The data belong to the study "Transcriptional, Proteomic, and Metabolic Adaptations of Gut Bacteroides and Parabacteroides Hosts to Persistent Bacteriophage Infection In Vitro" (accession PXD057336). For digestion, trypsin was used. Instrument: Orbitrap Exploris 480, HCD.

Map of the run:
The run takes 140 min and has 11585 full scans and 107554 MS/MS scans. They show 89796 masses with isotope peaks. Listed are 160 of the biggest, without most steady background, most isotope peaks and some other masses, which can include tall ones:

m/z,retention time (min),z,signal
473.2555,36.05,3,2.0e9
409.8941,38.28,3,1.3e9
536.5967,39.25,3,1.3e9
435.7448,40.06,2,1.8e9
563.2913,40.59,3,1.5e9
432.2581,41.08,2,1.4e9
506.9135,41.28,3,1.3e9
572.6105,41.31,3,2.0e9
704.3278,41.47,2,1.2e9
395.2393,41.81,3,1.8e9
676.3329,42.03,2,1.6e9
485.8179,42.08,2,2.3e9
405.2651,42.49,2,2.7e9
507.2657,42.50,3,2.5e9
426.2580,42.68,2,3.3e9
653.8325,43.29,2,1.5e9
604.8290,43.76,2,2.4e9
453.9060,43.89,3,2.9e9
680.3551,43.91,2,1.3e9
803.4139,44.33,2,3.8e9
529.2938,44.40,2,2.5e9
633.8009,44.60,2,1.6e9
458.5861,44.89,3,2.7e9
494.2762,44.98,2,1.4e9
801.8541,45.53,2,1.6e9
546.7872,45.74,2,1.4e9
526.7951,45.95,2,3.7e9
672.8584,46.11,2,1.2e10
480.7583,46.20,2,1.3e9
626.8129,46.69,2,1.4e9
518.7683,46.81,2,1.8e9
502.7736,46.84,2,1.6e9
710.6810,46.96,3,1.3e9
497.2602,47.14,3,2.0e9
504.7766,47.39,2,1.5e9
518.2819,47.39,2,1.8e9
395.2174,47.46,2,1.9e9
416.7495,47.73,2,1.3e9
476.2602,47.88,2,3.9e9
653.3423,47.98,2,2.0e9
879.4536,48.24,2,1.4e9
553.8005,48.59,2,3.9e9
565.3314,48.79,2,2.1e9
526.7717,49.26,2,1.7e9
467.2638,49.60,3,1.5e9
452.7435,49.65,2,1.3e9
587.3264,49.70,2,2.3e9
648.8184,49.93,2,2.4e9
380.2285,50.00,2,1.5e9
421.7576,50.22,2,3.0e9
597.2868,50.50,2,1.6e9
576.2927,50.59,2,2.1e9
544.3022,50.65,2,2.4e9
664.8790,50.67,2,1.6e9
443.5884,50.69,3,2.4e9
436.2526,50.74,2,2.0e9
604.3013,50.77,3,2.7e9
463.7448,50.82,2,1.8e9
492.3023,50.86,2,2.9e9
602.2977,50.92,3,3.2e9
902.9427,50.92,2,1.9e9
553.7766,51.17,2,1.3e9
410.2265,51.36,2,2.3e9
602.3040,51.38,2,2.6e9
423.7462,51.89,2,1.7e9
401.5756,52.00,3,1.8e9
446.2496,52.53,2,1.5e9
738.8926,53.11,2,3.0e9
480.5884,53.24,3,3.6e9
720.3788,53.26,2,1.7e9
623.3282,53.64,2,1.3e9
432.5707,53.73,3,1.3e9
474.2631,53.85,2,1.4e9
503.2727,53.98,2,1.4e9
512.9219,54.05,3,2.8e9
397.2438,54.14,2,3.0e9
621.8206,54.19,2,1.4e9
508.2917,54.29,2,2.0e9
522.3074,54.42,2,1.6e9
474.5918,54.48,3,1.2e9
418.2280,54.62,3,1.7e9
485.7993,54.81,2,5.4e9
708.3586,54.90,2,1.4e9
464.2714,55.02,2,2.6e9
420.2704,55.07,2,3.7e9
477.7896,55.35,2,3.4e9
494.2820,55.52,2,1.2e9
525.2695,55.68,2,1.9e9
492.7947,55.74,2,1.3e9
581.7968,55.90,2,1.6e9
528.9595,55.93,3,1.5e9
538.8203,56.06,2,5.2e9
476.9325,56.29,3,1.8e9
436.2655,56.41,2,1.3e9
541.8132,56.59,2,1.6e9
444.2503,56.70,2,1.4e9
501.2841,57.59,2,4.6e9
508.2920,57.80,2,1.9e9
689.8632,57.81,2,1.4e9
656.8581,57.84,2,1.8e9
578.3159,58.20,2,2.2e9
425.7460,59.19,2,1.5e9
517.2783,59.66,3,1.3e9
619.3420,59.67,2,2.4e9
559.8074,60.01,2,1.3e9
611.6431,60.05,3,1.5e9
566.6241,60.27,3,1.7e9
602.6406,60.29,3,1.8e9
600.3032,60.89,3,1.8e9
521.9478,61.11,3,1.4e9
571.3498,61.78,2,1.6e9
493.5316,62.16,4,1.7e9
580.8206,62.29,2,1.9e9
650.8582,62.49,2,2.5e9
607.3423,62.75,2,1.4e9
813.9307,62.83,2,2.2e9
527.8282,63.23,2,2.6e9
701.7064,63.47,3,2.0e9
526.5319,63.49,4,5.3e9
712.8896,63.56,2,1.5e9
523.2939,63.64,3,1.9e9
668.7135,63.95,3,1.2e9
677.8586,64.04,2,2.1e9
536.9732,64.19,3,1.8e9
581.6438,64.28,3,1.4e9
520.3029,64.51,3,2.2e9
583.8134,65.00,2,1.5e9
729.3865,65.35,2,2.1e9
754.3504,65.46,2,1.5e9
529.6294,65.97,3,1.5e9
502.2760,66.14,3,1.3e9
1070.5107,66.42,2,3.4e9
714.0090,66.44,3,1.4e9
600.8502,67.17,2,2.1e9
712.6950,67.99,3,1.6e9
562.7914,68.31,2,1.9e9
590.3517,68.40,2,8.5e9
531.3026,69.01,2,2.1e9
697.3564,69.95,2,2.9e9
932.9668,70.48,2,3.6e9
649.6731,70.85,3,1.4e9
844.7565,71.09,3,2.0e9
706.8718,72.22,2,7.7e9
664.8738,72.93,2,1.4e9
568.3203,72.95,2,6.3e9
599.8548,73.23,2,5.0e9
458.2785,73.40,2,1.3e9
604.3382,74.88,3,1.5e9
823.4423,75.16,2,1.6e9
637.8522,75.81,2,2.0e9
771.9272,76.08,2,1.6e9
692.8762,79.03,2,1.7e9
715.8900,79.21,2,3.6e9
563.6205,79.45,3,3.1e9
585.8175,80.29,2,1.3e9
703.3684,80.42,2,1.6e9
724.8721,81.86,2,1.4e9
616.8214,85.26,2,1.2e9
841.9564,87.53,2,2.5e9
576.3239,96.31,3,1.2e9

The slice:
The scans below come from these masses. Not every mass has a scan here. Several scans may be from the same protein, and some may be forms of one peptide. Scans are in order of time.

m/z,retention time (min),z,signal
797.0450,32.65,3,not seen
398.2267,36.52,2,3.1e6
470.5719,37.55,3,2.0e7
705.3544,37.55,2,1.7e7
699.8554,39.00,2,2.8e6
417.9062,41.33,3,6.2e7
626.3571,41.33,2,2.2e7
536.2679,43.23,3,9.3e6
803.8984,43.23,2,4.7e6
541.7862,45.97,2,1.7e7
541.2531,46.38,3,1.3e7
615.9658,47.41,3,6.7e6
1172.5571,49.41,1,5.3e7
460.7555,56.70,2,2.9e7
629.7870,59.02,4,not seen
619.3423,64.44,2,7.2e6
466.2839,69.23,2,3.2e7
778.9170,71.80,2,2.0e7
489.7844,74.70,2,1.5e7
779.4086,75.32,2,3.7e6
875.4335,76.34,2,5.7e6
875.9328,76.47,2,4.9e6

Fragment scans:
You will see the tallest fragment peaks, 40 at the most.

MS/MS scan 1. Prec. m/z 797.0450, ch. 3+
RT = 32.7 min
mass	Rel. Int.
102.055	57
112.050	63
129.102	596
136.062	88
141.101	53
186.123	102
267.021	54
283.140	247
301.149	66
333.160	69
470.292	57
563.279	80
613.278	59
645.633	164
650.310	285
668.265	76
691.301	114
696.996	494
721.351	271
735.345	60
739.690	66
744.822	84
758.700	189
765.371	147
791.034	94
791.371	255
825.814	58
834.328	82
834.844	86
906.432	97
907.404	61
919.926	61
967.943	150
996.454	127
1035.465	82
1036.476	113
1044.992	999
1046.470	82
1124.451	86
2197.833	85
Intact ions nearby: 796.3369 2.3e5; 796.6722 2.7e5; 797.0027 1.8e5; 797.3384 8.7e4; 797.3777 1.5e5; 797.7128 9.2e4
Ranked matches: not identified
Part of the spectrum fits: M[+15.9949]GKPEEM[+15.9949]ETGTEENAASGSGNTK (3+), giving 333.160 [b3], 563.279 [y6], 650.310 [y7], 721.351 [y8], 906.432 [y10], 1035.465 [y11]

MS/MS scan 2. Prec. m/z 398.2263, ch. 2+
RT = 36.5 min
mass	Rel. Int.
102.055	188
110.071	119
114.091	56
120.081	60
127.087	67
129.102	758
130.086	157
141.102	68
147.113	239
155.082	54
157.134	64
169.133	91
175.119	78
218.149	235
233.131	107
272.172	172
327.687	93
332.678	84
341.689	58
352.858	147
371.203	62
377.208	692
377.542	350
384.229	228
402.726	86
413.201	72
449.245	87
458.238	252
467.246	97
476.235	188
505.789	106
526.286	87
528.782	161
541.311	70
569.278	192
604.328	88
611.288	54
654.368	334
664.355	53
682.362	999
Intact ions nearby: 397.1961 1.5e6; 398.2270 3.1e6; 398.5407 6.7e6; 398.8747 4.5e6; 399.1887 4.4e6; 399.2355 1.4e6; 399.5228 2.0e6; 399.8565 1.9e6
Ranked matches:
1) IGIEAHR - 40%
2) LLGAYMK - 20%
The fragments do not clearly separate these candidates.
Source protein: Beta-mannosidase (B5E52_11370, A0A1Y4VGN1, Bacteroides xylanisolvens), if the peptide is right
Fragments explained for the first candidate: 175.119 [y1], 682.362 [y6], 341.689 [y6²⁺], 664.355 [y6-H2O], 332.678 [y6-H2O²⁺], 102.055 [Imm-E], 110.071 [Imm-H]

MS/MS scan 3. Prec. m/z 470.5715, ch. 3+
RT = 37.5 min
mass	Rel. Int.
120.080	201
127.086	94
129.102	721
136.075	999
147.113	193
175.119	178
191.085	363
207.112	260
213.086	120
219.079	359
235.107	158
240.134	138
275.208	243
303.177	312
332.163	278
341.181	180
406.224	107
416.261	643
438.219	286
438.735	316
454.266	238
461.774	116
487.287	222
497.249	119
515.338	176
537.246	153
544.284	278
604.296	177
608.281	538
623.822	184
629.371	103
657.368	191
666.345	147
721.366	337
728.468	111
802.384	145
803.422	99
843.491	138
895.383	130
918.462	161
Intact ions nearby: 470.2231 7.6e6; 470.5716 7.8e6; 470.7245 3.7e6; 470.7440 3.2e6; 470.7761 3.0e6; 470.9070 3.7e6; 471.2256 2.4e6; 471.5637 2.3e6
Ranked matches:
1) YAEKDSSNVLQR - 99%
Source protein: Diacylglycerol kinase (dagK_1, A0A6N2XNX6, Bacteroides intestinalis)
Peaks accounted for: 175.119 [y1], 303.177 [y2], 416.261 [y3], 629.371 [y5], 918.462 [y8], 623.822 [y11²⁺], 235.107 [b2], 895.383 [b8], 207.112 [a2], 136.075 [Imm-Y]
Likely also present: M[+15.9949]AIANTM[+15.9949]R (2+), giving 219.079 [b2], 332.163 [b3], 537.246 [y4], 608.281 [y5], 721.366 [y6]

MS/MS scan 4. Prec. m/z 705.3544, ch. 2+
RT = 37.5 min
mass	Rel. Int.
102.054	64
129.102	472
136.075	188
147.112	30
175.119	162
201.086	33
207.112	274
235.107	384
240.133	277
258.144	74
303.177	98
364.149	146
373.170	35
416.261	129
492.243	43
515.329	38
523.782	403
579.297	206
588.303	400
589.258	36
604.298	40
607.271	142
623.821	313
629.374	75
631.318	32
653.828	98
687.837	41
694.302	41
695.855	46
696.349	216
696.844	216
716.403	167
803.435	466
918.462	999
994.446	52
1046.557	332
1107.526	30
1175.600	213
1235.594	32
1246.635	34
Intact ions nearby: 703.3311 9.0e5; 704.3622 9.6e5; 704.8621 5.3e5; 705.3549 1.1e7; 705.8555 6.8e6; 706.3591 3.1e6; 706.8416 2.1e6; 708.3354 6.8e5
The same neutral mass as scan 3, in a different charge state and at about the same time. Recurring here: that scan's b2, y1, y2, y3, y5, y8 and y11²⁺.
Ranked matches:
1) YAEKDSSNVLQR - 99%
Source protein: Diacylglycerol kinase (dagK_1, A0A6N2XNX6, Bacteroides intestinalis)
Peaks accounted for: 175.119 [y1], 303.177 [y2], 416.261 [y3], 515.329 [y4], 629.374 [y5], 716.403 [y6], 803.435 [y7], 918.462 [y8], 1046.557 [y9], 523.782 [y9²⁺], 1175.600 [y10], 588.303 [y10²⁺], 1246.635 [y11], 623.821 [y11²⁺], 235.107 [b2], 364.149 [b3], 492.243 [b4], 607.271 [b5], 694.302 [b6], 994.446 [b9], 1107.526 [b10], 1235.594 [b11], 579.297 [y10-H2O²⁺], 589.258 [b5-H2O], 207.112 [a2], 696.349 [p-H2O²⁺], 696.844 [p-NH3²⁺], 201.086 [internal-AE], 240.133 [internal-EK-H2O], 258.144 [internal-EK], 373.170 [internal-EKD], 102.054 [Imm-E], 136.075 [Imm-Y]

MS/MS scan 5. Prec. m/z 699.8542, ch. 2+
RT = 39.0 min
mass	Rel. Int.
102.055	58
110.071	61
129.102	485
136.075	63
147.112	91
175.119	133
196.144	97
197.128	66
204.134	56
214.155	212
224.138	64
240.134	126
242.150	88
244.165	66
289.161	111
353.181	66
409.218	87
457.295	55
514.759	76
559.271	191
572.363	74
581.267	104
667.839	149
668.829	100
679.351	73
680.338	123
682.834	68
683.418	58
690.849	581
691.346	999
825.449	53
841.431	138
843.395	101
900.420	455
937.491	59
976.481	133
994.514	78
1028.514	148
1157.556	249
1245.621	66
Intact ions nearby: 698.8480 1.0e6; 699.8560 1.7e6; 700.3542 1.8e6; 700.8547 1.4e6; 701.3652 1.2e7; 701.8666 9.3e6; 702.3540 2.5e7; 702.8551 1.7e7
Ranked matches:
1) QIEKGYVYENR - 99%
Source protein: Membrane protein insertase YidC (yidC, A0A6N2SFE3, Bacteroides intestinalis)
Peaks accounted for: 175.119 [y1], 289.161 [y2], 581.267 [y4], 680.338 [y5], 843.395 [y6], 900.420 [y7], 1028.514 [y8], 514.759 [y8²⁺], 1157.556 [y9], 242.150 [b2], 224.138 [b2-H2O], 353.181 [b3-H2O], 214.155 [a2], 690.849 [p-H2O²⁺], 691.346 [p-NH3²⁺], 102.055 [Imm-E], 136.075 [Imm-Y]
Likely also present: GPNHGPAPIPEEGK (2+), giving 147.112 [y1], 204.134 [y2], 559.271 [y5], 841.431 [b9], 937.491 [y9], 994.514 [y10], 1245.621 [y12]

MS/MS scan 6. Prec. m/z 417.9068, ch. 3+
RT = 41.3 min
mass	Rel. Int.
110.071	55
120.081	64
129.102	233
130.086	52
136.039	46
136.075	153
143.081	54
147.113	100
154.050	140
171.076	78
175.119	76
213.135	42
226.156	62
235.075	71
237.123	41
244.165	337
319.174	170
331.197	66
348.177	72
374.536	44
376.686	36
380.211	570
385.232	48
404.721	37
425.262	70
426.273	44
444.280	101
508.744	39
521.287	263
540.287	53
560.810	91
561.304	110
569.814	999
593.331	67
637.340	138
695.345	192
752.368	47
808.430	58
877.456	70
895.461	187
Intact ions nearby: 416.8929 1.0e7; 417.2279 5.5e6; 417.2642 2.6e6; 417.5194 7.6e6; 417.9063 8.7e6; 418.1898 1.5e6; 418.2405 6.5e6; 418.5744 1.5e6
Ranked matches:
1) IPTRQPDLSPK - 99%
Source protein: Peptidase S41 (DWX27_01030, A0A415NG63, Bacteroides intestinalis)
Peaks accounted for: 147.113 [y1], 244.165 [y2], 331.197 [y3], 444.280 [y4], 521.287 [y9²⁺], 569.814 [y10²⁺], 380.211 [y10³⁺], 808.430 [b7], 404.721 [b7²⁺], 129.102 [y1-H2O], 130.086 [y1-NH3], 226.156 [y2-H2O], 426.273 [y4-H2O], 560.810 [y10-H2O²⁺], 561.304 [y10-NH3²⁺], 695.345 [internal-PTRQPD]
Likely also present: SM[+15.9949]YTDPDHLR (3+), giving 175.119 [y1], 235.075 [b2], 425.262 [y3], 540.287 [y4], 637.340 [y5], 752.368 [y6]

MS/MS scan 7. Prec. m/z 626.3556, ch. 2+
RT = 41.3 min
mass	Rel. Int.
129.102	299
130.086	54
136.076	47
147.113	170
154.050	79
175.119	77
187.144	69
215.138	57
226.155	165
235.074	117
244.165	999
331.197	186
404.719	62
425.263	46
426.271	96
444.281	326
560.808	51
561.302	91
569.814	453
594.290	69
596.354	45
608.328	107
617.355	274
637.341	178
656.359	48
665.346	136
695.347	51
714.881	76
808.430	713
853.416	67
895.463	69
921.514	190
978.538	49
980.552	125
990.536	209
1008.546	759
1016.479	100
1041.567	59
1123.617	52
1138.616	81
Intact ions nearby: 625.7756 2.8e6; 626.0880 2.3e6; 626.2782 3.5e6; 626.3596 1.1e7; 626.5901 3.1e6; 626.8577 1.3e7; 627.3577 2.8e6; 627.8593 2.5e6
Same neutral mass as scan 6, in a different charge state and at about the same time. The peaks in common include that scan's b7, b7²⁺, y1, y2, y3, y4 and y10²⁺.
Ranked matches:
1) IPTRQPDLSPK - 99%
Source protein: Peptidase S41 (DWX27_01030, A0A415NG63, Bacteroides intestinalis)
Peaks accounted for: 147.113 [y1], 244.165 [y2], 331.197 [y3], 444.281 [y4], 656.359 [y6], 1041.567 [y9], 1138.616 [y10], 569.814 [y10²⁺], 596.354 [b5], 808.430 [b7], 404.719 [b7²⁺], 921.514 [b8], 1008.546 [b9], 129.102 [y1-H2O], 130.086 [y1-NH3], 226.155 [y2-H2O], 426.271 [y4-H2O], 560.808 [y10-H2O²⁺], 561.302 [y10-NH3²⁺], 990.536 [b9-H2O], 980.552 [a9], 617.355 [p-H2O²⁺], 695.347 [internal-PTRQPD]
Likely also present: SM[+15.9949]YTDPDHLR (2+), giving 175.119 [y1], 235.074 [b2], 425.263 [y3], 637.341 [y5], 853.416 [y7], 1016.479 [y8]

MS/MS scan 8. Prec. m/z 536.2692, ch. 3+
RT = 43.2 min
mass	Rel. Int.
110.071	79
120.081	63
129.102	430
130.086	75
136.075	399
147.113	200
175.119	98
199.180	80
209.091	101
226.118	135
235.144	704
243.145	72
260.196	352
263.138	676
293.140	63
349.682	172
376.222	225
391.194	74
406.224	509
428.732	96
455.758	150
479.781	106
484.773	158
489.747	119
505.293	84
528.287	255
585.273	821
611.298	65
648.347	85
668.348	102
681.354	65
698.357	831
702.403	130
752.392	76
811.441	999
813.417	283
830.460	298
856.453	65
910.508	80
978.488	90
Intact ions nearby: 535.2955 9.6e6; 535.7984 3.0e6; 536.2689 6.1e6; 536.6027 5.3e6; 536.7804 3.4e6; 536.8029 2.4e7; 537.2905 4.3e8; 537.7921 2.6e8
Ranked matches:
1) QQIMQPEADAYKGK - 90%
Source protein: Peptidase S41 (DWX27_01030, A0A415NG63, Bacteroides intestinalis)
Peaks accounted for: 147.113 [y1], 681.354 [y6], 752.392 [y7], 978.488 [y9], 489.747 [y9²⁺], 129.102 [y1-H2O], 130.086 [y1-NH3], 611.298 [b5-H2O], 136.075 [Imm-Y]

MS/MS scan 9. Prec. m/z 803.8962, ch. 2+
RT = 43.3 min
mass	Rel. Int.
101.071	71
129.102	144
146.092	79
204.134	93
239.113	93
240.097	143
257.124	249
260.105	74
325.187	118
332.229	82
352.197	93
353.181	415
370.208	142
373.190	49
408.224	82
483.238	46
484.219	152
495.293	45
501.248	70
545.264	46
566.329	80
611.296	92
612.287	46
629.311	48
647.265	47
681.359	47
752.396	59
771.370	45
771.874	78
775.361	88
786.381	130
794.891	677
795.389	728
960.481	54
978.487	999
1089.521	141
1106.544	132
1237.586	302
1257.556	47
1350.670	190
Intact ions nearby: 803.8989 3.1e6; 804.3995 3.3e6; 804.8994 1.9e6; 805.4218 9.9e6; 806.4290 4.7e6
The same neutral mass as scan 8, at another charge and at about the same time. Shared peaks include that scan's y6, y7 and y9.
Ranked matches:
1) QQIMQPEADAYKGK - 99%
Source protein: Peptidase S41 (DWX27_01030, A0A415NG63, Bacteroides intestinalis)
Peaks accounted for: 204.134 [y2], 332.229 [y3], 495.293 [y4], 566.329 [y5], 681.359 [y6], 752.396 [y7], 978.487 [y9], 1106.544 [y10], 1237.586 [y11], 1350.670 [y12], 257.124 [b2], 370.208 [b3], 501.248 [b4], 629.311 [b5], 129.102 [y1-H2O], 960.481 [y9-H2O], 1089.521 [y10-NH3], 545.264 [y10-NH3²⁺], 239.113 [b2-H2O], 240.097 [b2-NH3], 352.197 [b3-H2O], 353.181 [b3-NH3], 483.238 [b4-H2O], 484.219 [b4-NH3], 611.296 [b5-H2O], 1257.556 [b11-H2O], 101.071 [a1], 794.891 [p-H2O²⁺], 795.389 [p-NH3²⁺], 260.105 [internal-MQ], 373.190 [internal-QIM], 647.265 [internal-PEADAY]

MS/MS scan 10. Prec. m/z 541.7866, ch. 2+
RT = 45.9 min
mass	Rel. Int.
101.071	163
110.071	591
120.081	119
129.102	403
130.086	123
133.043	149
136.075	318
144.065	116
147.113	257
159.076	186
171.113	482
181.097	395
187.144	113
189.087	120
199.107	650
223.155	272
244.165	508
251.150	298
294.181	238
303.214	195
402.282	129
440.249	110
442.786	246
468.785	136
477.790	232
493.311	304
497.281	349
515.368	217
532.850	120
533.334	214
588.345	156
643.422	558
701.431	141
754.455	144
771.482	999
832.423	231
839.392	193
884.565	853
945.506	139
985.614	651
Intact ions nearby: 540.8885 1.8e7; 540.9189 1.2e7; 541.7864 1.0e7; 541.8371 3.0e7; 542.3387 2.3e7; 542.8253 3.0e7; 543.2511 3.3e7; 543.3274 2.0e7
Ranked matches:
1) HLQISMEPK - 99%
Source protein: Diacylglycerol kinase (dagK_1, A0A6N2XNX6, Bacteroides intestinalis)
Peaks accounted for: 147.113 [y1], 244.165 [y2], 832.423 [y7], 945.506 [y8], 251.150 [b2], 129.102 [y1-H2O], 130.086 [y1-NH3], 223.155 [a2], 101.071 [Imm-Q], 110.071 [Imm-H]
Likely also present: PTIQQLVRK (2+), giving 199.107 [b2], 303.214 [y2], 402.282 [y3], 440.249 [b4], 515.368 [y4], 643.422 [y5], 771.482 [y6], 884.565 [y7], 985.614 [y8]

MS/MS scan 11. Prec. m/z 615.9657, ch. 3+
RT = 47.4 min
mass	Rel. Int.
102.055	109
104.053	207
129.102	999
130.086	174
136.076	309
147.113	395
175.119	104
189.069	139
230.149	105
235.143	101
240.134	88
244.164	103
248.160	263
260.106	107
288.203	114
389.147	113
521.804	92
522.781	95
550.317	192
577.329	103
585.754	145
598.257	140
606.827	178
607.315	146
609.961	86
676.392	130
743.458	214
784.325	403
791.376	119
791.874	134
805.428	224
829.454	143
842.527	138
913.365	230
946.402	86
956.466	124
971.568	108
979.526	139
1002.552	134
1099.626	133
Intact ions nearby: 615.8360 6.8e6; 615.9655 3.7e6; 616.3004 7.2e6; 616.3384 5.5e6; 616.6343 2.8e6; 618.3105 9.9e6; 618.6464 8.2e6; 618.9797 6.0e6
Ranked matches:
1) RDYFSDEKEVTVETK - 99%
Source protein: Peptidase S41 (DWX27_01030, A0A415NG63, Bacteroides intestinalis)
Peaks accounted for: 147.113 [y1], 248.160 [y2], 676.392 [y6], 805.428 [y7], 784.325 [b6], 913.365 [b7], 585.754 [b9²⁺], 129.102 [y1-H2O], 130.086 [y1-NH3], 230.149 [y2-H2O], 522.781 [y9-H2O²⁺], 609.961 [p-H2O³⁺], 102.055 [Imm-E], 136.076 [Imm-Y]
Likely also present: MGAEVFHALKK (2+), giving 189.069 [b2], 260.106 [b3], 389.147 [b4], 743.458 [y6], 842.527 [y7], 956.466 [b9], 971.568 [y8], 1099.626 [y10]

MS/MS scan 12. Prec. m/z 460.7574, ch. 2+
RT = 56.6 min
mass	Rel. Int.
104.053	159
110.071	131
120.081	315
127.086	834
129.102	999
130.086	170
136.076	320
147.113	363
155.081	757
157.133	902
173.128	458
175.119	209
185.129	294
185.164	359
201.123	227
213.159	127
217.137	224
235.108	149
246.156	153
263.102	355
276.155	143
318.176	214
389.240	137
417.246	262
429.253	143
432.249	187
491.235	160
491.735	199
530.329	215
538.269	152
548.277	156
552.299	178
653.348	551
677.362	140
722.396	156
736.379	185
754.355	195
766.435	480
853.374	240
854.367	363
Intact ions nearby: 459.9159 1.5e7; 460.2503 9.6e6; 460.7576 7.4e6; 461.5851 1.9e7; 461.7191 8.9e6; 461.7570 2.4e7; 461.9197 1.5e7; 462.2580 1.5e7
Ranked matches:
1) GPLTYLEK - 99%
Source protein: Diacylglycerol kinase (dagK_1, A0A6N2XNX6, Bacteroides intestinalis)
Peaks accounted for: 147.113 [y1], 276.155 [y2], 389.240 [y3], 552.299 [y4], 653.348 [y5], 766.435 [y6], 432.249 [y7²⁺], 155.081 [b2], 129.102 [y1-H2O], 130.086 [y1-NH3], 318.176 [y5-H2O²⁺], 127.086 [a2], 136.076 [Imm-Y]

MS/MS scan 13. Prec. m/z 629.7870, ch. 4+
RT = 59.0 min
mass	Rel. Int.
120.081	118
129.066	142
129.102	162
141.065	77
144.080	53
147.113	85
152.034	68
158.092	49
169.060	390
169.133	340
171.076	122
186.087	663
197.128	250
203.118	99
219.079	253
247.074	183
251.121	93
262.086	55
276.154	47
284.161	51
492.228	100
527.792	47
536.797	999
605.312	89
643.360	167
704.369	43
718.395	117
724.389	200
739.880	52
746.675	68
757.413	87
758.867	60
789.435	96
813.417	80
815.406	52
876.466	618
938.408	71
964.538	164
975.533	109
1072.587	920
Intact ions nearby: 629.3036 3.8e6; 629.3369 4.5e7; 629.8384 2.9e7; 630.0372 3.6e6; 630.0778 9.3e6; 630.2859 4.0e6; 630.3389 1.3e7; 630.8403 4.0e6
Ranked matches:
1) FMGDGTDYLSANKDDEKEVPER - 60%
Source protein: Membrane protein insertase YidC (yidC, A0A6N2SFE3, Bacteroides intestinalis), if the peptide is right
Peaks accounted for: 757.413 [y6], 758.867 [y13²⁺], 815.406 [y14²⁺], 746.675 [y20³⁺], 158.092 [y1-NH3], 251.121 [a2], 120.081 [Imm-F]
Likely also present: GQPVSALLSEEK (2+), giving 147.113 [y1], 186.087 [b2], 276.154 [y2], 492.228 [y4], 605.312 [y5], 718.395 [y6], 789.435 [y7], 876.466 [y8], 975.533 [y9], 1072.587 [y10]

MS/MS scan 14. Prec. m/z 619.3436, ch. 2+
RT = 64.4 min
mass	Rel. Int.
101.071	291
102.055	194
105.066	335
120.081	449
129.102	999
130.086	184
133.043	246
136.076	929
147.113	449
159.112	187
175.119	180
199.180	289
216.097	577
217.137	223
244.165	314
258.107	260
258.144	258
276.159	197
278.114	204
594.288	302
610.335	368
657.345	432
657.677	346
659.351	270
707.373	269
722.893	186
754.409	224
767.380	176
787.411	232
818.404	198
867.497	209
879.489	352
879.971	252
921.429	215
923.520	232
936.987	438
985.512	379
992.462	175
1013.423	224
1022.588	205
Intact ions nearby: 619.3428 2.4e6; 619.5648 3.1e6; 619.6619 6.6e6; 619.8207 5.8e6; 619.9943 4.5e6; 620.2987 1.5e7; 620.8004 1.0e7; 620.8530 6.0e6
Ranked matches:
1) EQILHLLDEK - 99%
Source protein: Diacylglycerol kinase (dagK_1, A0A6N2XNX6, Bacteroides intestinalis)
Peaks accounted for: 147.113 [y1], 276.159 [y2], 754.409 [y6], 867.497 [y7], 258.107 [b2], 129.102 [y1-H2O], 130.086 [y1-NH3], 258.144 [y2-H2O], 102.055 [a1], 610.335 [p-H2O²⁺], 101.071 [Imm-Q]

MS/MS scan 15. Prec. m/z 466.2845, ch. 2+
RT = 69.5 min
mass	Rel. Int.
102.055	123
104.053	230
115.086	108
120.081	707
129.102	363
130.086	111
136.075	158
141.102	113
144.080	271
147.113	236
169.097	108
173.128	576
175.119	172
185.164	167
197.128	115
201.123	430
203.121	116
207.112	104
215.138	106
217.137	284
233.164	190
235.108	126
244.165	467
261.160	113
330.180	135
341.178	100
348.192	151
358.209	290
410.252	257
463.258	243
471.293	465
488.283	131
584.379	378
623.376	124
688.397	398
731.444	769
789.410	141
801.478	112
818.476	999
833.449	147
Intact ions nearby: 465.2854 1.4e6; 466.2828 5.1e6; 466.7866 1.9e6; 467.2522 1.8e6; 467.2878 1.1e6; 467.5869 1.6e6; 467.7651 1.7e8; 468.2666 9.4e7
Ranked matches:
1) ISFIINPK - 99%
Source protein: Diacylglycerol kinase (dagK_1, A0A6N2XNX6, Bacteroides intestinalis)
Peaks accounted for: 147.113 [y1], 244.165 [y2], 358.209 [y3], 471.293 [y4], 584.379 [y5], 731.444 [y6], 818.476 [y7], 201.123 [b2], 348.192 [b3], 688.397 [b6], 129.102 [y1-H2O], 130.086 [y1-NH3], 341.178 [y3-NH3], 330.180 [b3-H2O], 173.128 [a2], 207.112 [internal-SF-CO], 233.164 [internal-FI-CO], 235.108 [internal-SF], 261.160 [internal-FI], 488.283 [internal-FIIN], 120.081 [Imm-F]

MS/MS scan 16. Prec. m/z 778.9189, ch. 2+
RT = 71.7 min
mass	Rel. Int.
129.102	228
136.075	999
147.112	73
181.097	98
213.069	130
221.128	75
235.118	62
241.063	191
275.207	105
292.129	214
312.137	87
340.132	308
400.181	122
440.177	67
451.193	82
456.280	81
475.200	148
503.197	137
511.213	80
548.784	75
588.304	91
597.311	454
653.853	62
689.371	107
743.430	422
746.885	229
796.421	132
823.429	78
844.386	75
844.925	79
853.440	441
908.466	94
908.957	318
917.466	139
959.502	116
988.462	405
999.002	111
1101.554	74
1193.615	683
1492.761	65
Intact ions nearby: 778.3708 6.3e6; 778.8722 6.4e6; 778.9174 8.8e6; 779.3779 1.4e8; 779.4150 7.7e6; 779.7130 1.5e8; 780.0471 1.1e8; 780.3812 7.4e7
Ranked matches:
1) TALGIIPC[+57.0215]GSGNGLAR - 60%
Source protein: Diacylglycerol kinase (dagK_1, A0A6N2XNX6, Bacteroides intestinalis), if the peptide is right
Peaks accounted for: 988.462 [y10], 1101.554 [y11], 456.280 [b5]

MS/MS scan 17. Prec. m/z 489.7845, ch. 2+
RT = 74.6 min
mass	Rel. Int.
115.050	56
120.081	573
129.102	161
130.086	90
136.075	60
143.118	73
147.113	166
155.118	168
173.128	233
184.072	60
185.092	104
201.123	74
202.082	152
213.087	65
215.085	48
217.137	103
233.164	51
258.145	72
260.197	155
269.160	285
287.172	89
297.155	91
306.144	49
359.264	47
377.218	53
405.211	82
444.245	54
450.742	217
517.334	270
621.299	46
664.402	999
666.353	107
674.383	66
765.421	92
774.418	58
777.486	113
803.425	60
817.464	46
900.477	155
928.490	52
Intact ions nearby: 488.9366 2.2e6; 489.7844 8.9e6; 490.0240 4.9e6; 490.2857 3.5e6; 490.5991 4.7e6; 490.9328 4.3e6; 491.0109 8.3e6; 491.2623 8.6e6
Ranked matches:
1) GGSIFSAVLK - 99%
Source protein: Membrane protein insertase YidC (yidC, A0A6N2SFE3, Bacteroides intestinalis)
Peaks accounted for: 147.113 [y1], 260.197 [y2], 359.264 [y3], 517.334 [y5], 664.402 [y6], 777.486 [y7], 115.050 [b2], 202.082 [b3], 129.102 [y1-H2O], 130.086 [y1-NH3], 184.072 [b3-H2O], 297.155 [b4-H2O], 173.128 [internal-SI-CO], 201.123 [internal-SI], 258.145 [internal-GSI], 306.144 [internal-FSA], 405.211 [internal-GSIF], 120.081 [Imm-F]
Likely also present: FGGKLEAAIGIPEEELRK (4+), giving 674.383 [y5], 774.418 [b8], 803.425 [y6], 900.477 [y7]

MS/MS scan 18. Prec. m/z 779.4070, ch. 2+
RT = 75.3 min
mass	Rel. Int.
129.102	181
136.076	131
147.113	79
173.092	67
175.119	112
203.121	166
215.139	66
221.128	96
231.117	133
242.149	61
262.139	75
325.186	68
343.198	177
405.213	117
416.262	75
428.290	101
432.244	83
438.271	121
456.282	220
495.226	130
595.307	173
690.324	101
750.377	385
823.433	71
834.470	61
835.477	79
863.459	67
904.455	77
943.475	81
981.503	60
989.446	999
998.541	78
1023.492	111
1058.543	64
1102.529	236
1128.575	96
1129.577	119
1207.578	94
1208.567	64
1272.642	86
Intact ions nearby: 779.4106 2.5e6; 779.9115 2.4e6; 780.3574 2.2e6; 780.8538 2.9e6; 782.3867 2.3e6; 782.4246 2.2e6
Ranked matches:
1) TALGIIPC[+57.0215]GSGN[+0.9840]GLAR - 85%
Source protein: Diacylglycerol kinase (dagK_1, A0A6N2XNX6, Bacteroides intestinalis)
Peaks accounted for: 175.119 [y1], 416.262 [y4], 989.446 [y10], 495.226 [y10²⁺], 1102.529 [y11], 1272.642 [y13], 173.092 [b2], 343.198 [b4], 456.282 [b5], 325.186 [b4-H2O], 438.271 [b5-H2O], 428.290 [a5], 242.149 [internal-ALG]

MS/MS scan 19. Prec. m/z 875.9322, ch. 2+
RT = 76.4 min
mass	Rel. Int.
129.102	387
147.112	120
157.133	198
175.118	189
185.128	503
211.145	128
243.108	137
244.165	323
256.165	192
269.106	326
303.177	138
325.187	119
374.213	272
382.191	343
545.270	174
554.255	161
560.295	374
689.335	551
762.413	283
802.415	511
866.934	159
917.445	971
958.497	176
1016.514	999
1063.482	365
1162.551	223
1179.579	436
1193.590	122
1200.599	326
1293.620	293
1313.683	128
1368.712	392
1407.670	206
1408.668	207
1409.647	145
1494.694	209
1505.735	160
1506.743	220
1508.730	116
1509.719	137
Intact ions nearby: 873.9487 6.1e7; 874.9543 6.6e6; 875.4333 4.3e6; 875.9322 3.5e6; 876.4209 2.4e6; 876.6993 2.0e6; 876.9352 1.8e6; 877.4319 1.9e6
Ranked matches:
1) LAASNNYVDIEWAQR as its M+1 isotope - 99%
Source protein: Membrane protein insertase YidC (yidC, A0A6N2SFE3, Bacteroides intestinalis)
Peaks accounted for: 175.118 [y1], 303.177 [y2], 374.213 [y3], 560.295 [y4], 689.335 [y5], 802.415 [y6], 917.445 [y7], 1016.514 [y8], 1179.579 [y9], 1293.620 [y10], 1407.670 [y11], 1494.694 [y12], 185.128 [b2], 256.165 [b3], 1162.551 [y9-NH3], 325.187 [b4-H2O], 554.255 [b6-NH3], 157.133 [a2], 1408.668 [y11 M+1]

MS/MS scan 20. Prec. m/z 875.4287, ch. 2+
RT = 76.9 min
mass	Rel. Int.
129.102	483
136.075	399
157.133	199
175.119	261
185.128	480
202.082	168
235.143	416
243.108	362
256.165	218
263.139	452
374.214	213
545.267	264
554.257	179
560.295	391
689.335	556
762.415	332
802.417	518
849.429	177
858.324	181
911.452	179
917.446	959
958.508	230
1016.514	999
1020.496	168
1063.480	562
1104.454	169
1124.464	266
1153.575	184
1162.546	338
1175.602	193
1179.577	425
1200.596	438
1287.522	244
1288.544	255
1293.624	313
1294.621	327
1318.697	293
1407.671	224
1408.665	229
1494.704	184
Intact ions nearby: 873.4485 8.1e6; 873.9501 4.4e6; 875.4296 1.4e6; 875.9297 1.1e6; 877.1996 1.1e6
Ranked matches:
1) LAASNNYVDIEWAQR - 99%
Source protein: Membrane protein insertase YidC (yidC, A0A6N2SFE3, Bacteroides intestinalis)
Peaks accounted for: 175.119 [y1], 374.214 [y3], 560.295 [y4], 689.335 [y5], 802.417 [y6], 917.446 [y7], 1016.514 [y8], 1179.577 [y9], 1293.624 [y10], 1407.671 [y11], 1494.704 [y12], 185.128 [b2], 256.165 [b3], 1162.546 [y9-NH3], 554.257 [b6-NH3], 157.133 [a2], 202.082 [internal-SN], 235.143 [internal-YV-CO], 263.139 [internal-YV], 136.075 [Imm-Y], 1294.621 [y10 M+1], 1408.665 [y11 M+1]

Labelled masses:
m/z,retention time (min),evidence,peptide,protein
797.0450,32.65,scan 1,unlabelled,-
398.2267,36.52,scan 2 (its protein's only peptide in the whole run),IGIEAHR (only a guess),"Beta-mannosidase (A0A1Y4VGN1), if the peptide is right (rests on one peptide)"
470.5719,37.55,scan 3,YAEKDSSNVLQR,Diacylglycerol kinase (A0A6N2XNX6)
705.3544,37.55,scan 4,YAEKDSSNVLQR,Diacylglycerol kinase (A0A6N2XNX6)
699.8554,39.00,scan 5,QIEKGYVYENR,yidC
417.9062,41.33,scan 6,IPTRQPDLSPK,Peptidase S41 (A0A415NG63)
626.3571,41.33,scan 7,IPTRQPDLSPK,Peptidase S41 (A0A415NG63)
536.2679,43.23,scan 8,QQIMQPEADAYKGK,Peptidase S41 (A0A415NG63)
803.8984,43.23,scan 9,QQIMQPEADAYKGK,Peptidase S41 (A0A415NG63)
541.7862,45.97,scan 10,HLQISMEPK,Diacylglycerol kinase (A0A6N2XNX6)
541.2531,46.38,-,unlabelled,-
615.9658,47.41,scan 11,RDYFSDEKEVTVETK,Peptidase S41 (A0A415NG63)
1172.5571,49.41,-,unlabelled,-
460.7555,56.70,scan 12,GPLTYLEK,Diacylglycerol kinase (A0A6N2XNX6)
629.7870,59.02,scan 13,FMGDGTDYLSANKDDEKEVPER (uncertain),"yidC, if the peptide is right"
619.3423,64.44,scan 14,EQILHLLDEK,Diacylglycerol kinase (A0A6N2XNX6)
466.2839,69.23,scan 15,ISFIINPK,Diacylglycerol kinase (A0A6N2XNX6)
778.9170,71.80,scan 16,TALGIIPC[+57.0215]GSGNGLAR (uncertain),"Diacylglycerol kinase (A0A6N2XNX6), if the peptide is right"
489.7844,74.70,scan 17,GGSIFSAVLK,yidC
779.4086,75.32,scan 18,TALGIIPC[+57.0215]GSGN[+0.9840]GLAR,Diacylglycerol kinase (A0A6N2XNX6)
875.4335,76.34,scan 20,LAASNNYVDIEWAQR,yidC
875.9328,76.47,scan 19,LAASNNYVDIEWAQR as its M+1 isotope,yidC

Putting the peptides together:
- Scans 3, 4, 10, 12, 14, 15 and 18: 6 peptides of Diacylglycerol kinase (dagK_1, A0A6N2XNX6, Bacteroides intestinalis). These scans cover residues 8-15, 22-31, 86-110, 157-164 and 296-307 of its 343 residues. Scan 16 may belong here too.
- Scans 5, 17, 19 and 20: 3 peptides of Membrane protein insertase YidC (yidC, A0A6N2SFE3, Bacteroides intestinalis). These scans cover residues 99-108, 195-209 and 212-222 of its 616 residues. Scan 13 may belong here too.
- Scans 6, 7, 8, 9 and 11: 3 peptides of Peptidase S41 (DWX27_01030, A0A415NG63, Bacteroides intestinalis). These scans cover residues 215-229, 298-311 and 365-375 of its 415 residues.